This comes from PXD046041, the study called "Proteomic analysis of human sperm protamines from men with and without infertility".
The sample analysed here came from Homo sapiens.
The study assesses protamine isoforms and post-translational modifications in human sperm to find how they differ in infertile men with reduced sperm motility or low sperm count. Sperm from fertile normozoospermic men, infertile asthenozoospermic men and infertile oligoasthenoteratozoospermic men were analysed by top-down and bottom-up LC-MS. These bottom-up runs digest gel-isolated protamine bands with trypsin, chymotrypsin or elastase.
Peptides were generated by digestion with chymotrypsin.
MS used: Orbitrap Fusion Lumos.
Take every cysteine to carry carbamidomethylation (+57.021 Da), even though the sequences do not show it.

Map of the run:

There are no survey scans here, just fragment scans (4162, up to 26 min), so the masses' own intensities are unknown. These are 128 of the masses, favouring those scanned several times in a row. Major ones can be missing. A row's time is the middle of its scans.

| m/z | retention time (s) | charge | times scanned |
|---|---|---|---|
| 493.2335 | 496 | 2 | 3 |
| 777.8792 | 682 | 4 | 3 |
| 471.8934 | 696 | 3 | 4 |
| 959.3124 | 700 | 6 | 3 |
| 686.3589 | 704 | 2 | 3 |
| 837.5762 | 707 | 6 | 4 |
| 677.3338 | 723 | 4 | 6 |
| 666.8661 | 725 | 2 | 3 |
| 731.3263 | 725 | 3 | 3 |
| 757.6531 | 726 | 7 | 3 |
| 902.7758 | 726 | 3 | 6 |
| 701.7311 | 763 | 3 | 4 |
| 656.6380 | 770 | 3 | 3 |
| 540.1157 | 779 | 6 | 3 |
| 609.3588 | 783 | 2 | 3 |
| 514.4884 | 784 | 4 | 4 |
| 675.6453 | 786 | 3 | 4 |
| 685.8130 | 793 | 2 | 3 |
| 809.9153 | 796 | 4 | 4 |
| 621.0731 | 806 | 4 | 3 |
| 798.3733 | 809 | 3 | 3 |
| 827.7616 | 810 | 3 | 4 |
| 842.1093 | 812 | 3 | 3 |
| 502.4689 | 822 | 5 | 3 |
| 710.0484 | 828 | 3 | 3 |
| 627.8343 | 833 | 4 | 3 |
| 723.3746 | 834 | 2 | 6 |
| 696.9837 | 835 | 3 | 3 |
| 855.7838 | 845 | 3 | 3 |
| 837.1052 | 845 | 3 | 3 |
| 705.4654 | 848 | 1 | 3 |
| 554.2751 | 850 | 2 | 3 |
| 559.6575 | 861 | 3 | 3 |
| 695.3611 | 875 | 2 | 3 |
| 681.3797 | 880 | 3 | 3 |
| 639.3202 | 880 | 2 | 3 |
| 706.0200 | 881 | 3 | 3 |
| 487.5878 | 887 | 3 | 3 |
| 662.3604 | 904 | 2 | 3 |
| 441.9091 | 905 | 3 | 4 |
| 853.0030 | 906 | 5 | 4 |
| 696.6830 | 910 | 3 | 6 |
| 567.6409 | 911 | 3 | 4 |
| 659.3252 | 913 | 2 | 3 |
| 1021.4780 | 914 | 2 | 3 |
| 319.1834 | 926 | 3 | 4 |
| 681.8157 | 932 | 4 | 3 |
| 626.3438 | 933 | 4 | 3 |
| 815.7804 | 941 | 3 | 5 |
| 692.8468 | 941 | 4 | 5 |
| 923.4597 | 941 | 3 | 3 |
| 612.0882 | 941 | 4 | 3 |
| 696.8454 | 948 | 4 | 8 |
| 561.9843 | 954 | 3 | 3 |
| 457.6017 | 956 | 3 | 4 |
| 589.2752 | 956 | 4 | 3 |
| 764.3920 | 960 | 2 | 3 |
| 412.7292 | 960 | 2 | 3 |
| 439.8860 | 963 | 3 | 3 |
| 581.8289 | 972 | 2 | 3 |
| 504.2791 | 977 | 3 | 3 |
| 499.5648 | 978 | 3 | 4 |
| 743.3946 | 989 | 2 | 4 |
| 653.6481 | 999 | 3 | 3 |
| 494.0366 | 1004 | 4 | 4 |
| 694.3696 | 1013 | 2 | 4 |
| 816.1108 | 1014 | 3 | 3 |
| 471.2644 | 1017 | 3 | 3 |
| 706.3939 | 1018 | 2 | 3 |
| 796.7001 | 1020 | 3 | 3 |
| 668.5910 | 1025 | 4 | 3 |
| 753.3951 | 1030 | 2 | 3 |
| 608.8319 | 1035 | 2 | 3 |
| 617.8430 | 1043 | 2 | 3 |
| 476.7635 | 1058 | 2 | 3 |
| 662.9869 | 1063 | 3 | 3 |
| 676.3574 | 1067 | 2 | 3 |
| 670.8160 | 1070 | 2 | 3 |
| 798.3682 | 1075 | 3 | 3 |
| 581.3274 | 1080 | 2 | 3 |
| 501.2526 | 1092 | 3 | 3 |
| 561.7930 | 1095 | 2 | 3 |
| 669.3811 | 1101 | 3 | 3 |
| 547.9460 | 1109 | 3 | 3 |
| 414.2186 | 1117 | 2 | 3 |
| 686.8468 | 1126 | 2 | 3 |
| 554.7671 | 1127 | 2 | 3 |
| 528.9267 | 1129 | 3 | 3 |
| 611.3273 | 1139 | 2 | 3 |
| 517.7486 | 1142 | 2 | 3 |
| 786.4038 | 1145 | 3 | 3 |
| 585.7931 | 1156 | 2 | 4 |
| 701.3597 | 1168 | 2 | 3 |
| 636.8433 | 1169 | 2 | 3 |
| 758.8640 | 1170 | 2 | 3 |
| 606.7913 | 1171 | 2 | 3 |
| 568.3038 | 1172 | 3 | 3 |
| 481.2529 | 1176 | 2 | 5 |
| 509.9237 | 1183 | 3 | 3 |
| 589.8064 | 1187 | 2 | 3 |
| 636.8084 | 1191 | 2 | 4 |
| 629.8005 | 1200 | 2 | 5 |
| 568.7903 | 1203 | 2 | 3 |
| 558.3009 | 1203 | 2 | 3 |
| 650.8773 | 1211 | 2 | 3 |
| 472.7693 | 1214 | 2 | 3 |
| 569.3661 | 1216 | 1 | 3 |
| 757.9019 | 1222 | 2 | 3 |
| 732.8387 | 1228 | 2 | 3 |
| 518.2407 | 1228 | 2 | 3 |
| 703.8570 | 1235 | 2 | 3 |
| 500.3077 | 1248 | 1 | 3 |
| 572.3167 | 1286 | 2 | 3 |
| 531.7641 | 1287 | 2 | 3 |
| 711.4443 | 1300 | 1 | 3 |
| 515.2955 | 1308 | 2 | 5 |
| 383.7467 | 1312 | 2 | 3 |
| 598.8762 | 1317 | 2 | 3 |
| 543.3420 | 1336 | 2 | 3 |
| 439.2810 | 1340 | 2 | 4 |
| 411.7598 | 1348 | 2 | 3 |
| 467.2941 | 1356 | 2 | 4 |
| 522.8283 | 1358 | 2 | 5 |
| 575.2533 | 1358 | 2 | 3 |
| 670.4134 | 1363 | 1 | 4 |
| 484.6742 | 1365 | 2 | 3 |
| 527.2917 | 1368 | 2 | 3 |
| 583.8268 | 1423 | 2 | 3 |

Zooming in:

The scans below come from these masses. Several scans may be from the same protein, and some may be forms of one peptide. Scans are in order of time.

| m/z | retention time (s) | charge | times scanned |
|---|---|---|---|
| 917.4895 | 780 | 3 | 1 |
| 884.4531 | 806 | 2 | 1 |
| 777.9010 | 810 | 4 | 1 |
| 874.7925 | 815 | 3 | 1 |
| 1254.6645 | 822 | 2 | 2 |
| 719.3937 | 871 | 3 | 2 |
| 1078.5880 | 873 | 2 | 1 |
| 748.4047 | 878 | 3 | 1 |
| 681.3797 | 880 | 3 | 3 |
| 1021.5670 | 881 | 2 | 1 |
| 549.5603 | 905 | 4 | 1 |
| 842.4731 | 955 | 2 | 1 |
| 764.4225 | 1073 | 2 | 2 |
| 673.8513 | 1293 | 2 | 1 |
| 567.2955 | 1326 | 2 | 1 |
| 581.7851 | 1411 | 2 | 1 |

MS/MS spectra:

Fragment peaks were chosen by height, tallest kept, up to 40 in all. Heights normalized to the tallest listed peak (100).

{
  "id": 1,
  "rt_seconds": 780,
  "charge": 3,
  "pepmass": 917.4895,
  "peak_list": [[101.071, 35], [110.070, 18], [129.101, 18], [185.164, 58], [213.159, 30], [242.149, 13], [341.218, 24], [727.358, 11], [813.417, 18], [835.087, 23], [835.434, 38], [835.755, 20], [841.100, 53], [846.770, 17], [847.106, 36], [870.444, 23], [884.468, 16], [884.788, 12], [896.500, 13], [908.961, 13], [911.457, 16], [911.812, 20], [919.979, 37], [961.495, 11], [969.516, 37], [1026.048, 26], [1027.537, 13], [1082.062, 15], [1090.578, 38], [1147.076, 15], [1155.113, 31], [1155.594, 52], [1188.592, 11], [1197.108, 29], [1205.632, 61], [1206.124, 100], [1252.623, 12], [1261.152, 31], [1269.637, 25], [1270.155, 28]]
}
Sequence: VLQTEELVVNKQQRETKNSHQNK (90%)
Peak labels: 101.071 is Q immonium, 110.070 is H immonium, 129.101 is y1-H2O, 185.164 is a2, 213.159 is b2, 242.149 is internal LQ, 341.218 is b3, 727.358 is y6, 813.417 is y13(2+), 846.770 is y21(3+), 847.106 is y21(3+) M+1, 870.444 is y14(2+), 884.468 is y22(3+), 911.457 is y15-NH3(2+), 911.812 is precursor-NH3(3+), 919.979 is y15(2+), 969.516 is y16(2+), 1026.048 is y17(2+), 1082.062 is y18-NH3(2+), 1090.578 is y18(2+), 1155.113 is y19(2+), 1197.108 is y20-NH3(2+), 1205.632 is y20(2+), 1206.124 is y20(2+) M+1, 1261.152 is y21-NH3(2+), 1269.637 is y21(2+)

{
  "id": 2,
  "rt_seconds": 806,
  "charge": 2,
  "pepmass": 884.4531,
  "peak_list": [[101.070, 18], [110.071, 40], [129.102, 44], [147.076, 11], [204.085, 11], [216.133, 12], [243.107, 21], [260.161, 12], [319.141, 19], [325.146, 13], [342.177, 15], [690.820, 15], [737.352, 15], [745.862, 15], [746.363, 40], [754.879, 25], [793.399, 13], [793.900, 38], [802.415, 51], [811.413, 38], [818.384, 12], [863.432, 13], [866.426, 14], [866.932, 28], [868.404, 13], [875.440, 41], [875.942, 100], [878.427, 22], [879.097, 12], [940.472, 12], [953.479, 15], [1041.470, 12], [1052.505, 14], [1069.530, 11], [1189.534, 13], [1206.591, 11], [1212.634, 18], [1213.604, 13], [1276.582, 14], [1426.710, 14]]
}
Sequence: QNVVDVREEHSSKLQ (99%)
Peak labels: 101.070 is a1, 110.071 is H immonium, 147.076 is y1, 216.133 is internal SK, 243.107 is b2, 260.161 is y2, 325.146 is b3-NH3, 342.177 is b3, 690.820 is b12(2+), 745.862 is b13-H2O(2+), 746.363 is b13-NH3(2+), 754.879 is b13(2+), 802.415 is b14-H2O(2+), 811.413 is b14(2+), 875.440 is precursor-H2O(2+), 875.942 is precursor-NH3(2+), 940.472 is b8, 1052.505 is b9-NH3, 1069.530 is b9, 1206.591 is b10, 1212.634 is y10, 1276.582 is b11-NH3, 1426.710 is y12

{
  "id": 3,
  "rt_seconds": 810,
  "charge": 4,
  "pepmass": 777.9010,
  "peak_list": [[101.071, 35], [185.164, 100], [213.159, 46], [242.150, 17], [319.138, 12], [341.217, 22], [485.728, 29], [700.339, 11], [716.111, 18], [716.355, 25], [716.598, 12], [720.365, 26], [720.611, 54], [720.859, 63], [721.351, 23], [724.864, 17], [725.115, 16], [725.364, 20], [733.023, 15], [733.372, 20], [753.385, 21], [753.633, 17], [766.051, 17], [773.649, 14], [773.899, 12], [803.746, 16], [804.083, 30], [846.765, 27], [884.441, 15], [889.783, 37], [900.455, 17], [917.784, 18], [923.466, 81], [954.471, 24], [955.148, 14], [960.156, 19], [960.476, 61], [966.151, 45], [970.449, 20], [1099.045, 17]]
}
Sequence: VLQTEELVVNKQQRETKN(+0.98)SHQNKGHY (40%); else VLQTEELVVN(+0.98)KQQRETKNSHQNKGHY (20%); else VLQTEELVVNKQQ(+0.98)RETKNSHQNKGHY (10%); else VLQTEELVVNKQ(+0.98)QRETKNSHQNKGHY (10%)
Same sequence; the site is what is uncertain.
Peak labels, taking the likeliest candidate: 101.071 is Q immonium, 185.164 is a2, 213.159 is b2, 242.150 is internal LQ, 319.138 is y2, 341.217 is b3, 485.728 is y8(2+), 700.339 is b6, 724.864 is y24(4+), 725.115 is y24(4+) M+1, 725.364 is y24(4+) M+2, 733.023 is y18(3+), 766.051 is y19(3+), 773.649 is precursor-NH3(4+), 773.899 is precursor-NH3(4+) M+1, 803.746 is y20(3+), 804.083 is y20(3+) M+1, 846.765 is y21(3+), 889.783 is y22(3+), 923.466 is y23(3+), 966.151 is y24(3+), 970.449 is y8, 1099.045 is y18(2+)

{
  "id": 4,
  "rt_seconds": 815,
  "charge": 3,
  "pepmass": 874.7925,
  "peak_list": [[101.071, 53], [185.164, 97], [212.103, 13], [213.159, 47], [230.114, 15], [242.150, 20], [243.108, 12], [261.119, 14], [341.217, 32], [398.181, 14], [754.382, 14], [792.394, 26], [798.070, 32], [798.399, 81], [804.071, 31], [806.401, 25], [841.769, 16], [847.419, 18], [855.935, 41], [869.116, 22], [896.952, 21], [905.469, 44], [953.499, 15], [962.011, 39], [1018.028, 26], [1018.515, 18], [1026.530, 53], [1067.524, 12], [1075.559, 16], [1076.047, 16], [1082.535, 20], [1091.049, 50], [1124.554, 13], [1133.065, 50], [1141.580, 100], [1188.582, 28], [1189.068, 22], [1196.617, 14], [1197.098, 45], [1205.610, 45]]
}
Compared with scan 1, the neutral mass is about 128.09 Da lighter. Recurring here: scan 1's b2 and b3. Shifted by that mass, divided by the ion's charge: that scan's y14(2+) to 806.401 (y13(2+) here), y15(2+) to 855.935 (y14(2+) here), y16(2+) to 905.469 (y15(2+) here), y17(2+) to 962.011 (y16(2+) here), y18(2+) to 1026.530 (y17(2+) here).
Sequence: VLQTEELVVNKQQRETKNSHQN (99%)
Peak labels: 101.071 is Q immonium, 185.164 is a2, 212.103 is internal QT-H2O, 213.159 is b2, 230.114 is internal QT, 242.150 is internal LQ, 243.108 is y4(2+), 261.119 is y2, 341.217 is b3, 398.181 is y3, 804.071 is y20(3+), 806.401 is y13(2+), 841.769 is y21(3+), 847.419 is y14-NH3(2+), 855.935 is y14(2+), 869.116 is precursor-NH3(3+), 896.952 is y15-NH3(2+), 905.469 is y15(2+), 953.499 is y16-NH3(2+), 962.011 is y16(2+), 1018.028 is y17-NH3(2+), 1026.530 is y17(2+), 1082.535 is y18-NH3(2+), 1091.049 is y18(2+), 1133.065 is y19-NH3(2+), 1141.580 is y19(2+), 1197.098 is y20-NH3(2+), 1205.610 is y20(2+)

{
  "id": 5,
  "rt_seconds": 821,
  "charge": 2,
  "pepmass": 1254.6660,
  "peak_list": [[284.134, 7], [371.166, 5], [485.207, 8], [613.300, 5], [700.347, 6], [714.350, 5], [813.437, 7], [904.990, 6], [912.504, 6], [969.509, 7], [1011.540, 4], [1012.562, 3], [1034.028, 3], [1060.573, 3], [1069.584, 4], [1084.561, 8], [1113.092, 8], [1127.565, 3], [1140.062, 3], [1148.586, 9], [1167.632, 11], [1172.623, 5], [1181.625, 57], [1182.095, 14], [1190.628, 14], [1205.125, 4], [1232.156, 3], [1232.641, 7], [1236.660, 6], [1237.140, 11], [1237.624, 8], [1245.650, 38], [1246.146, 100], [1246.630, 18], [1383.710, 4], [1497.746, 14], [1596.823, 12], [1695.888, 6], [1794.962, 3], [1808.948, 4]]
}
Against scan 4, this peptide measures about 114.04 Da lighter. Shifted by that mass, divided by the ion's charge: that scan's y3 to 284.134 (y2 here), y16(2+) to 904.990 (y15(2+) here), y17(2+) to 969.509 (y16(2+) here), y18(2+) to 1034.028 (y17(2+) here), y19(2+) to 1084.561 (y18(2+) here).
Sequence: VLQTEELVVNKQQRETKNSHQ (99%)
Peak labels: 284.134 is y2, 371.166 is y3, 485.207 is y4, 613.300 is y5, 700.347 is b6, 714.350 is y6, 813.437 is b7, 904.990 is y15(2+), 912.504 is b8, 969.509 is y16(2+), 1012.562 is b17(2+), 1034.028 is y17(2+), 1060.573 is b18-H2O(2+), 1069.584 is b18(2+), 1084.561 is y18(2+), 1113.092 is b19(2+), 1127.565 is y9, 1140.062 is y19-NH3(2+), 1148.586 is y19(2+), 1172.623 is b20-H2O(2+), 1181.625 is b20(2+), 1205.125 is y20(2+), 1236.660 is b11-NH3, 1245.650 is precursor-H2O(2+), 1246.146 is precursor-NH3(2+), 1383.710 is y11, 1497.746 is y12, 1596.823 is y13, 1695.888 is y14, 1794.962 is b15, 1808.948 is y15

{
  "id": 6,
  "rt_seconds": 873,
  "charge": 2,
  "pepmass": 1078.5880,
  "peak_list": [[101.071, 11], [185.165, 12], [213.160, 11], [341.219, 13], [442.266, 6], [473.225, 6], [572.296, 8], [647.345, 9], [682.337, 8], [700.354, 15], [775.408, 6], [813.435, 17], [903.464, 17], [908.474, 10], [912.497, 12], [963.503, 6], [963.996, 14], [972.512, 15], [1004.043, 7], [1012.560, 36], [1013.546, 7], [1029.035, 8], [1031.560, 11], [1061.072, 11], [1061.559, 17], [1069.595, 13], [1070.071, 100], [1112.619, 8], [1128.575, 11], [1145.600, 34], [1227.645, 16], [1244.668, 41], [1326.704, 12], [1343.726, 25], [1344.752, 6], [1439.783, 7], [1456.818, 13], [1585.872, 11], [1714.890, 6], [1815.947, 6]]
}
Relative to scan 5, this peptide measures about 352.16 Da lighter. Recurring here: that scan's b6, b7, b8 and b17(2+). Moved by the same mass: scan 5's y9 to 775.408 (y6 here), y11 to 1031.560 (y8 here), y12 to 1145.600 (y9 here), y13 to 1244.668 (y10 here), y14 to 1343.726 (y11 here).
Sequence: VLQTEELVVNKQQRETKN (99%)
Peak labels: 101.071 is Q immonium, 185.165 is a2, 213.160 is b2, 341.219 is b3, 442.266 is b4, 473.225 is internal TEEL, 647.345 is y5, 682.337 is b6-H2O, 700.354 is b6, 775.408 is y6, 813.435 is b7, 903.464 is y7, 908.474 is y15(2+), 912.497 is b8, 963.503 is y16-H2O(2+), 963.996 is y16-NH3(2+), 972.512 is y16(2+), 1004.043 is b17-NH3(2+), 1012.560 is b17(2+), 1013.546 is y8-H2O, 1029.035 is y17(2+), 1031.560 is y8, 1069.595 is precursor-H2O(2+), 1070.071 is precursor-NH3(2+), 1128.575 is y9-NH3, 1145.600 is y9, 1227.645 is y10-NH3, 1244.668 is y10, 1326.704 is y11-NH3, 1343.726 is y11, 1439.783 is y12-NH3, 1456.818 is y12, 1585.872 is y13, 1714.890 is y14, 1815.947 is y15

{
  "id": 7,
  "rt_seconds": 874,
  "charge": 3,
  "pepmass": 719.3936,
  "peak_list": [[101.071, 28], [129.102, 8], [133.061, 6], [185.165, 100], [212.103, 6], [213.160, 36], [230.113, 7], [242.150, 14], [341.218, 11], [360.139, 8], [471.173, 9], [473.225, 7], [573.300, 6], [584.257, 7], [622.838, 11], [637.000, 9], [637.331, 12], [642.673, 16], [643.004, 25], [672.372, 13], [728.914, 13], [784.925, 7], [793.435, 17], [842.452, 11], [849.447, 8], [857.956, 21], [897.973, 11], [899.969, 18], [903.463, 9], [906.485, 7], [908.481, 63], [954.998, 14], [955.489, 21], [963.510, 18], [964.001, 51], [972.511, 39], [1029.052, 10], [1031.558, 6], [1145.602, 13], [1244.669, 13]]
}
The same neutral mass as scan 6, at another charge and at about the same time. Recurring here: scan 6's b3, y7, y8, y9, y10, y15(2+), y16(2+) and y17(2+).
Sequence: VLQTEELVVNKQQRETKN (99%)
Peak labels: 101.071 is Q immonium, 133.061 is y1, 185.165 is a2, 212.103 is internal QT-H2O, 213.160 is b2, 230.113 is internal QT, 242.150 is internal LQ, 341.218 is b3, 360.139 is internal TEE, 473.225 is internal TEEL, 573.300 is y9(2+), 622.838 is y10(2+), 672.372 is y11(2+), 728.914 is y12(2+), 784.925 is y13-NH3(2+), 793.435 is y13(2+), 849.447 is y14-NH3(2+), 857.956 is y14(2+), 899.969 is y15-NH3(2+), 903.463 is y7, 908.481 is y15(2+), 963.510 is y16-H2O(2+), 964.001 is y16-NH3(2+), 972.511 is y16(2+), 1029.052 is y17(2+), 1031.558 is y8, 1145.602 is y9, 1244.669 is y10

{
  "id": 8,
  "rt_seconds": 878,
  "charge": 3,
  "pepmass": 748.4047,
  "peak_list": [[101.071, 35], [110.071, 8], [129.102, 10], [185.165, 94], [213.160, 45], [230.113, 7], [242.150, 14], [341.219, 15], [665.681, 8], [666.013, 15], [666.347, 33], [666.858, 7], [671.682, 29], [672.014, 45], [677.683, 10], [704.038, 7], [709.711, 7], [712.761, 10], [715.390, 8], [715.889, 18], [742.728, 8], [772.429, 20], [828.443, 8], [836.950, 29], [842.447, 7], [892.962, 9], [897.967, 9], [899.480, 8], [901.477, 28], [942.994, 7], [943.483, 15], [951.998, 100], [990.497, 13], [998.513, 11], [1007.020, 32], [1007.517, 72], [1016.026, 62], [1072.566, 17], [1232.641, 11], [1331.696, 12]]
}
Relative to scan 6, the neutral mass is about 87.03 Da heavier. Shared peaks include scan 6's b2 and b3. Shifted by that mass, divided by the ion's charge: scan 6's y7 to 990.497 (y8 here), y9 to 1232.641 (y10 here), y10 to 1331.696 (y11 here), y15(2+) to 951.998 (y16(2+) here), y16(2+) to 1016.026 (y17(2+) here).
Sequence: VLQTEELVVNKQQRETKNS (99%)
Peak labels: 101.071 is Q immonium, 185.165 is a2, 213.160 is b2, 230.113 is internal QT, 242.150 is internal LQ, 341.219 is b3, 666.347 is y11(2+), 677.683 is y17(3+), 715.889 is y12(2+), 742.728 is precursor-NH3(3+), 772.429 is y13(2+), 828.443 is y14-NH3(2+), 836.950 is y14(2+), 892.962 is y15-NH3(2+), 901.477 is y15(2+), 942.994 is y16-H2O(2+), 943.483 is y16-NH3(2+), 951.998 is y16(2+), 990.497 is y8, 1007.020 is y17-H2O(2+), 1007.517 is y17-NH3(2+), 1016.026 is y17(2+), 1072.566 is y18(2+), 1232.641 is y10, 1331.696 is y11

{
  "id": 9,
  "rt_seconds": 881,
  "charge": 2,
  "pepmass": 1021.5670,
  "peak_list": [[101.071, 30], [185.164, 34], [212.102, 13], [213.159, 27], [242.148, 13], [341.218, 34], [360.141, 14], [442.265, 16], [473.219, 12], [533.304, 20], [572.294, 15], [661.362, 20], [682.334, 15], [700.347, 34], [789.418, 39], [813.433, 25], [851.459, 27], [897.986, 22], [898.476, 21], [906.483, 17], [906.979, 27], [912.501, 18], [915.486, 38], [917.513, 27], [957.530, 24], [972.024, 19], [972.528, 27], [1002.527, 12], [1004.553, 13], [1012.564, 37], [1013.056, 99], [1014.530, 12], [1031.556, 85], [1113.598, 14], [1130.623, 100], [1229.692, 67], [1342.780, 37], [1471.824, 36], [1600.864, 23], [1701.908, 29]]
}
Against scan 7, this peptide measures about 114.04 Da lighter. Recurring here: that scan's b2 and b3. Moved by the same mass, divided by the ion's charge: scan 7's y7 to 789.418 (y6 here), y8 to 917.513 (y7 here), y9 to 1031.556 (y8 here), y10 to 1130.623 (y9 here), y15(2+) to 851.459 (y14(2+) here).
Sequence: VLQTEELVVNKQQRETK (99%)
Peak labels: 101.071 is Q immonium, 185.164 is a2, 213.159 is b2, 242.148 is internal LQ, 341.218 is b3, 360.141 is internal TEE, 442.265 is b4, 473.219 is internal TEEL, 533.304 is y4, 661.362 is y5, 682.334 is b6-H2O, 700.347 is b6, 789.418 is y6, 813.433 is b7, 851.459 is y14(2+), 897.986 is b15(2+), 906.483 is y15-H2O(2+), 906.979 is y15-NH3(2+), 912.501 is b8, 915.486 is y15(2+), 917.513 is y7, 972.024 is y16(2+), 972.528 is y16(2+) M+1, 1012.564 is precursor-H2O(2+), 1013.056 is precursor-NH3(2+), 1014.530 is y8-NH3, 1031.556 is y8, 1113.598 is y9-NH3, 1130.623 is y9, 1229.692 is y10, 1342.780 is y11, 1471.824 is y12, 1600.864 is y13, 1701.908 is y14

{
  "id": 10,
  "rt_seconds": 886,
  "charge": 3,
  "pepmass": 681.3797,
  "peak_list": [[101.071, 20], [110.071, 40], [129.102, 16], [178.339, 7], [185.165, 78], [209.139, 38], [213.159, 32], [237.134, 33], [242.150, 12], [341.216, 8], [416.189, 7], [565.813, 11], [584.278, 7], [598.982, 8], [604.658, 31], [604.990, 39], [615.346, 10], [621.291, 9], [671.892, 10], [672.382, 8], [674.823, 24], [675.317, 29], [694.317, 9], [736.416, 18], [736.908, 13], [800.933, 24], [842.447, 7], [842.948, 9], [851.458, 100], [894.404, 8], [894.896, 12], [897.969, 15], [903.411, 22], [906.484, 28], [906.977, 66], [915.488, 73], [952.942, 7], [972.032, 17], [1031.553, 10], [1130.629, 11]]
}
Same neutral mass as scan 9, at another charge and at about the same time. Recurring here: scan 9's b2, b3, y8, y9, y14(2+), y15(2+) and y16(2+).
Sequence: VLQTEELVVNKQQRETK (99%)
Peak labels: 101.071 is Q immonium, 129.102 is y1-H2O, 185.165 is a2, 213.159 is b2, 242.150 is internal LQ, 341.216 is b3, 565.813 is y9(2+), 615.346 is y10(2+), 671.892 is y11(2+), 736.416 is y12(2+), 800.933 is y13(2+), 842.447 is y14-H2O(2+), 842.948 is y14-NH3(2+), 851.458 is y14(2+), 906.484 is y15-H2O(2+), 906.977 is y15-NH3(2+), 915.488 is y15(2+), 972.032 is y16(2+), 1031.553 is y8, 1130.629 is y9

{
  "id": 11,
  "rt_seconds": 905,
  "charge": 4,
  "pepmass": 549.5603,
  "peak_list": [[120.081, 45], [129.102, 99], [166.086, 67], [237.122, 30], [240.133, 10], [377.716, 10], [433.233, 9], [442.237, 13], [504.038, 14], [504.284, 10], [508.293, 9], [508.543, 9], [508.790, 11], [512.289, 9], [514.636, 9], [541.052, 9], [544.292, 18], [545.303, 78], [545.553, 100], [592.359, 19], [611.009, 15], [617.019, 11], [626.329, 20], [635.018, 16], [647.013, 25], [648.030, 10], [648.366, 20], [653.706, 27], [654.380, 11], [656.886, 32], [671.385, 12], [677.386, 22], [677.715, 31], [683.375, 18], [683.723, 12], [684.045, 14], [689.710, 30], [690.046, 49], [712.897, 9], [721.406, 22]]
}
Sequence: KKEKARVITEEEKNFKAF (99%)
Peak labels: 120.081 is F immonium, 129.102 is b2(2+), 166.086 is y1, 237.122 is y2, 377.716 is y6(2+), 433.233 is y7-H2O(2+), 442.237 is y7(2+), 512.289 is y4, 545.303 is precursor-NH3(4+), 545.553 is precursor-NH3(4+) M+1, 592.359 is b10(2+), 611.009 is b15(3+), 626.329 is y5, 647.013 is y16(3+), 648.366 is b11-NH3(2+), 653.706 is b16(3+), 656.886 is b11(2+), 677.386 is b17(3+), 677.715 is b17(3+) M+1, 689.710 is y17(3+), 690.046 is y17(3+) M+1, 712.897 is b12-NH3(2+), 721.406 is b12(2+)

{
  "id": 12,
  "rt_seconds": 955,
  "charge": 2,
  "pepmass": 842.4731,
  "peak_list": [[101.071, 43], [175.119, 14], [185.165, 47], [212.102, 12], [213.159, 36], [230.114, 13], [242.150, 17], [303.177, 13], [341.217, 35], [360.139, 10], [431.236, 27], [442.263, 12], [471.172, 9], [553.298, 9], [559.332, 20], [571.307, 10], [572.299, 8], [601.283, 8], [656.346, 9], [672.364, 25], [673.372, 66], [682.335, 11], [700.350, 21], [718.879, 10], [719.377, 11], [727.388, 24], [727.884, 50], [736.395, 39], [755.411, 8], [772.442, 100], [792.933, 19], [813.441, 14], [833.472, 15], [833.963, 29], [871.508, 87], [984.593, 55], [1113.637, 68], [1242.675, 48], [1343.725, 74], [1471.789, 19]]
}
Against scan 10, the neutral mass is about 358.19 Da lighter. Shared peaks include scan 10's b2 and b3. Shifted by that mass, divided by the ion's charge: scan 10's y8 to 673.372 (y5 here), y9 to 772.442 (y6 here), y14(2+) to 672.364 (y11(2+) here), y15(2+) to 736.395 (y12(2+) here), y16(2+) to 792.933 (y13(2+) here).
Sequence: VLQTEELVVNKQQR (99%)
Peak labels: 101.071 is Q immonium, 175.119 is y1, 185.165 is a2, 212.102 is internal QT-H2O, 213.159 is b2, 230.114 is internal QT, 242.150 is internal LQ, 303.177 is y2, 341.217 is b3, 360.139 is internal TEE, 431.236 is y3, 442.263 is b4, 553.298 is b5-H2O, 559.332 is y4, 571.307 is b5, 656.346 is y5-NH3, 672.364 is y11(2+), 673.372 is y5, 682.335 is b6-H2O, 700.350 is b6, 727.388 is y12-H2O(2+), 727.884 is y12-NH3(2+), 736.395 is y12(2+), 755.411 is b13(2+), 772.442 is y6, 792.933 is y13(2+), 813.441 is b7, 833.472 is precursor-H2O(2+), 833.963 is precursor-NH3(2+), 871.508 is y7, 984.593 is y8, 1113.637 is y9, 1242.675 is y10, 1343.725 is y11, 1471.789 is y12

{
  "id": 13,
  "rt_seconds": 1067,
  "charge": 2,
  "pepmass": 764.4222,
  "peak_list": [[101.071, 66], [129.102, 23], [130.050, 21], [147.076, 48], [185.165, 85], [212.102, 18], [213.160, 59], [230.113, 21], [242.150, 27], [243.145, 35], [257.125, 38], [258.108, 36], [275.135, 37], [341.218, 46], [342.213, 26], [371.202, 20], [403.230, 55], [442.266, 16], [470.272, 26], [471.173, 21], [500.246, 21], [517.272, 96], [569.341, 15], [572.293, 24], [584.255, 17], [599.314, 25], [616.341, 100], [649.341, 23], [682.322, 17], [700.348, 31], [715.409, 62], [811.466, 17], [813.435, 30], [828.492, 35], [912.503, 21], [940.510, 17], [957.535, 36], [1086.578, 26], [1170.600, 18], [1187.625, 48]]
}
Compared with scan 12, this peptide measures about 156.10 Da lighter. The peaks in common include scan 12's b2, b3, b4, b6 and b7. Shifted by that mass: that scan's y2 to 147.076 (y1 here), y3 to 275.135 (y2 here), y4 to 403.230 (y3 here), y5 to 517.272 (y4 here), y6 to 616.341 (y5 here).
Sequence: VLQTEELVVNKQQ (99%)
Peak labels: 101.071 is Q immonium, 130.050 is y1-NH3, 147.076 is y1, 185.165 is a2, 212.102 is internal QT-H2O, 213.160 is b2, 230.113 is internal QT, 242.150 is internal LQ, 243.145 is internal NK, 257.125 is y2-H2O, 258.108 is y2-NH3, 275.135 is y2, 341.218 is b3, 342.213 is internal VNK, 371.202 is internal NKQ, 403.230 is y3, 442.266 is b4, 470.272 is internal VNKQ, 500.246 is y4-NH3, 517.272 is y4, 599.314 is y5-NH3, 616.341 is y5, 649.341 is y11-H2O(2+), 700.348 is b6, 715.409 is y6, 811.466 is y7-NH3, 813.435 is b7, 828.492 is y7, 912.503 is b8, 940.510 is y8-NH3, 957.535 is y8, 1086.578 is y9, 1170.600 is y10-NH3, 1187.625 is y10

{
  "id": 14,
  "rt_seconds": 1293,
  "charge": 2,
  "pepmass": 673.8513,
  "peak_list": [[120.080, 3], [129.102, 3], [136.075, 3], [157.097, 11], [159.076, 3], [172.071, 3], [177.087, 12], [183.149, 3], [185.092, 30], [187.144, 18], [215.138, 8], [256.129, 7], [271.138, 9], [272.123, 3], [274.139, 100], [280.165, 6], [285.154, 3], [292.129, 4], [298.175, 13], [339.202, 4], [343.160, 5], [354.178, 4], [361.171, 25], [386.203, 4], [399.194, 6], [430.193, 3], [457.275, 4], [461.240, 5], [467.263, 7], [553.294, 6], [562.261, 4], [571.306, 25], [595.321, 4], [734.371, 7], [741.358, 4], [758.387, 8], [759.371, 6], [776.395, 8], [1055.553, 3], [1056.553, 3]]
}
Sequence: TINGVQYPLSPSA (99%)
Peak labels: 129.102 is internal GV-CO, 136.075 is Y immonium, 157.097 is internal GV, 159.076 is y2-H2O, 172.071 is internal NG, 177.087 is y2, 185.092 is internal SP, 187.144 is a2, 215.138 is b2, 256.129 is y3-H2O, 271.138 is internal NGV, 272.123 is internal SPS, 274.139 is y3, 280.165 is internal PLS-H2O, 285.154 is internal ING, 292.129 is internal QY, 298.175 is internal PLS, 343.160 is y4-H2O, 361.171 is y4, 386.203 is b4, 461.240 is internal YPLS, 467.263 is b5-H2O, 553.294 is y6-H2O, 571.306 is y6, 595.321 is b6-H2O, 734.371 is y7, 758.387 is b7-H2O, 759.371 is b7-NH3, 776.395 is b7, 1055.553 is b10-H2O, 1056.553 is b10-H2O M+1

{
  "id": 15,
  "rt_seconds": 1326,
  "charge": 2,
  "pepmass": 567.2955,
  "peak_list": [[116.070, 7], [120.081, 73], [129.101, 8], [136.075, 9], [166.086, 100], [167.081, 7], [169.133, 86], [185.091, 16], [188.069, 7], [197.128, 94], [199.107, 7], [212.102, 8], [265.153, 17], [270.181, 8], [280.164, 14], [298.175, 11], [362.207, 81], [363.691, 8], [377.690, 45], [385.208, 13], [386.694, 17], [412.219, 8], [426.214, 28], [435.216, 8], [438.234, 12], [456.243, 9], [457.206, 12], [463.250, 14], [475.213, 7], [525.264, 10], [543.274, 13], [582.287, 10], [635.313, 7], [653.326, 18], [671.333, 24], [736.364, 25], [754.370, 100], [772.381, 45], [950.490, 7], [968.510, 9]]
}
Sequence: PSISASGATPVF (99%)
Peak labels: 120.081 is F immonium, 166.086 is y1, 167.081 is b2-H2O, 169.133 is internal PV-CO, 185.091 is b2, 197.128 is internal PV, 199.107 is internal TP, 265.153 is y2, 270.181 is a3, 280.164 is b3-H2O, 298.175 is b3, 362.207 is y3, 385.208 is b4, 438.234 is b5-H2O, 456.243 is b5, 463.250 is y4, 525.264 is b6-H2O, 543.274 is b6, 582.287 is b7-H2O, 653.326 is b8-H2O, 671.333 is b8, 754.370 is b9-H2O, 772.381 is b9, 950.490 is b11-H2O, 968.510 is b11

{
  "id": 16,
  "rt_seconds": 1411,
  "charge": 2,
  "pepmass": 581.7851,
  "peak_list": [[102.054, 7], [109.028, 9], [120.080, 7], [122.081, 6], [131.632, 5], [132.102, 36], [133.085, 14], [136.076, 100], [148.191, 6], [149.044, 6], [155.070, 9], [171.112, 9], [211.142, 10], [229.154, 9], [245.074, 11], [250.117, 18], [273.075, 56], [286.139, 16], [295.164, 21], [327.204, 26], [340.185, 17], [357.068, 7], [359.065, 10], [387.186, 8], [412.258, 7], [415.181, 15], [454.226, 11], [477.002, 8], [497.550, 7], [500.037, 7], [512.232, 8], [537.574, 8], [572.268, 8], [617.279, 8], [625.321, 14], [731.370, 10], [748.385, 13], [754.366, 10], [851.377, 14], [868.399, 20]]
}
Sequence: IGDEPLENYL (99%)
Peak labels: 102.054 is E immonium, 132.102 is y1, 136.076 is Y immonium, 171.112 is b2, 211.142 is internal PL, 245.074 is internal DE, 286.139 is b3, 295.164 is y2, 340.185 is internal EPL, 387.186 is a4, 415.181 is b4, 454.226 is internal PLEN, 512.232 is b5, 625.321 is b6, 748.385 is y6, 754.366 is b7, 851.377 is b8-NH3, 868.399 is b8

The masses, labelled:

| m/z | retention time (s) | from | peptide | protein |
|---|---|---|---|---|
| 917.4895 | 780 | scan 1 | VLQTEELVVNKQQRETKNSHQNK | SEMG2 |
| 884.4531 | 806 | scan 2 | QNVVDVREEHSSKLQ | SEMG2 |
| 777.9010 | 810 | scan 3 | VLQTEELVVNKQQRETKN(+0.98)SHQNKGHY (only a guess) | SEMG2, if the peptide is right |
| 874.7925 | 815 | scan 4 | VLQTEELVVNKQQRETKNSHQN | SEMG2 |
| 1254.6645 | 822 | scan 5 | VLQTEELVVNKQQRETKNSHQ | SEMG2 |
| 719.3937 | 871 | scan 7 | VLQTEELVVNKQQRETKN | SEMG2 |
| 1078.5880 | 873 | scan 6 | VLQTEELVVNKQQRETKN | SEMG2 |
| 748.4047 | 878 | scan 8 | VLQTEELVVNKQQRETKNS | SEMG2 |
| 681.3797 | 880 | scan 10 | VLQTEELVVNKQQRETK | SEMG2 |
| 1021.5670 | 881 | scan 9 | VLQTEELVVNKQQRETK | SEMG2 |
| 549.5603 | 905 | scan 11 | KKEKARVITEEEKNFKAF | RPL13 |
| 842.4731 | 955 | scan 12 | VLQTEELVVNKQQR | SEMG2 |
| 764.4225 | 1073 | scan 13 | VLQTEELVVNKQQ | SEMG2 |
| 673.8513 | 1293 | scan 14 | TINGVQYPLSPSA | PGA of Sus scrofa, a contaminant |
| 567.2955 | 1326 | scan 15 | PSISASGATPVF | PGA of Sus scrofa, a contaminant |
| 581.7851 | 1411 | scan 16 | IGDEPLENYL | PGA of Sus scrofa, a contaminant |

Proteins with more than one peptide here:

- Scans 1, 2, 4, 5, 6, 7, 8, 9, 10, 12 and 13: 9 peptides of Semenogelin-2 (SEMG2, Q02383). These scans cover residues 195-217 and 221-235 of its 582 residues. Scan 3 may belong here too.
- Scans 14, 15 and 16: 3 peptides of Pepsin A (PGA, P00791, Sus scrofa), a common contaminant. These scans cover residues 60-69, 185-196 and 320-332 of its 385 residues.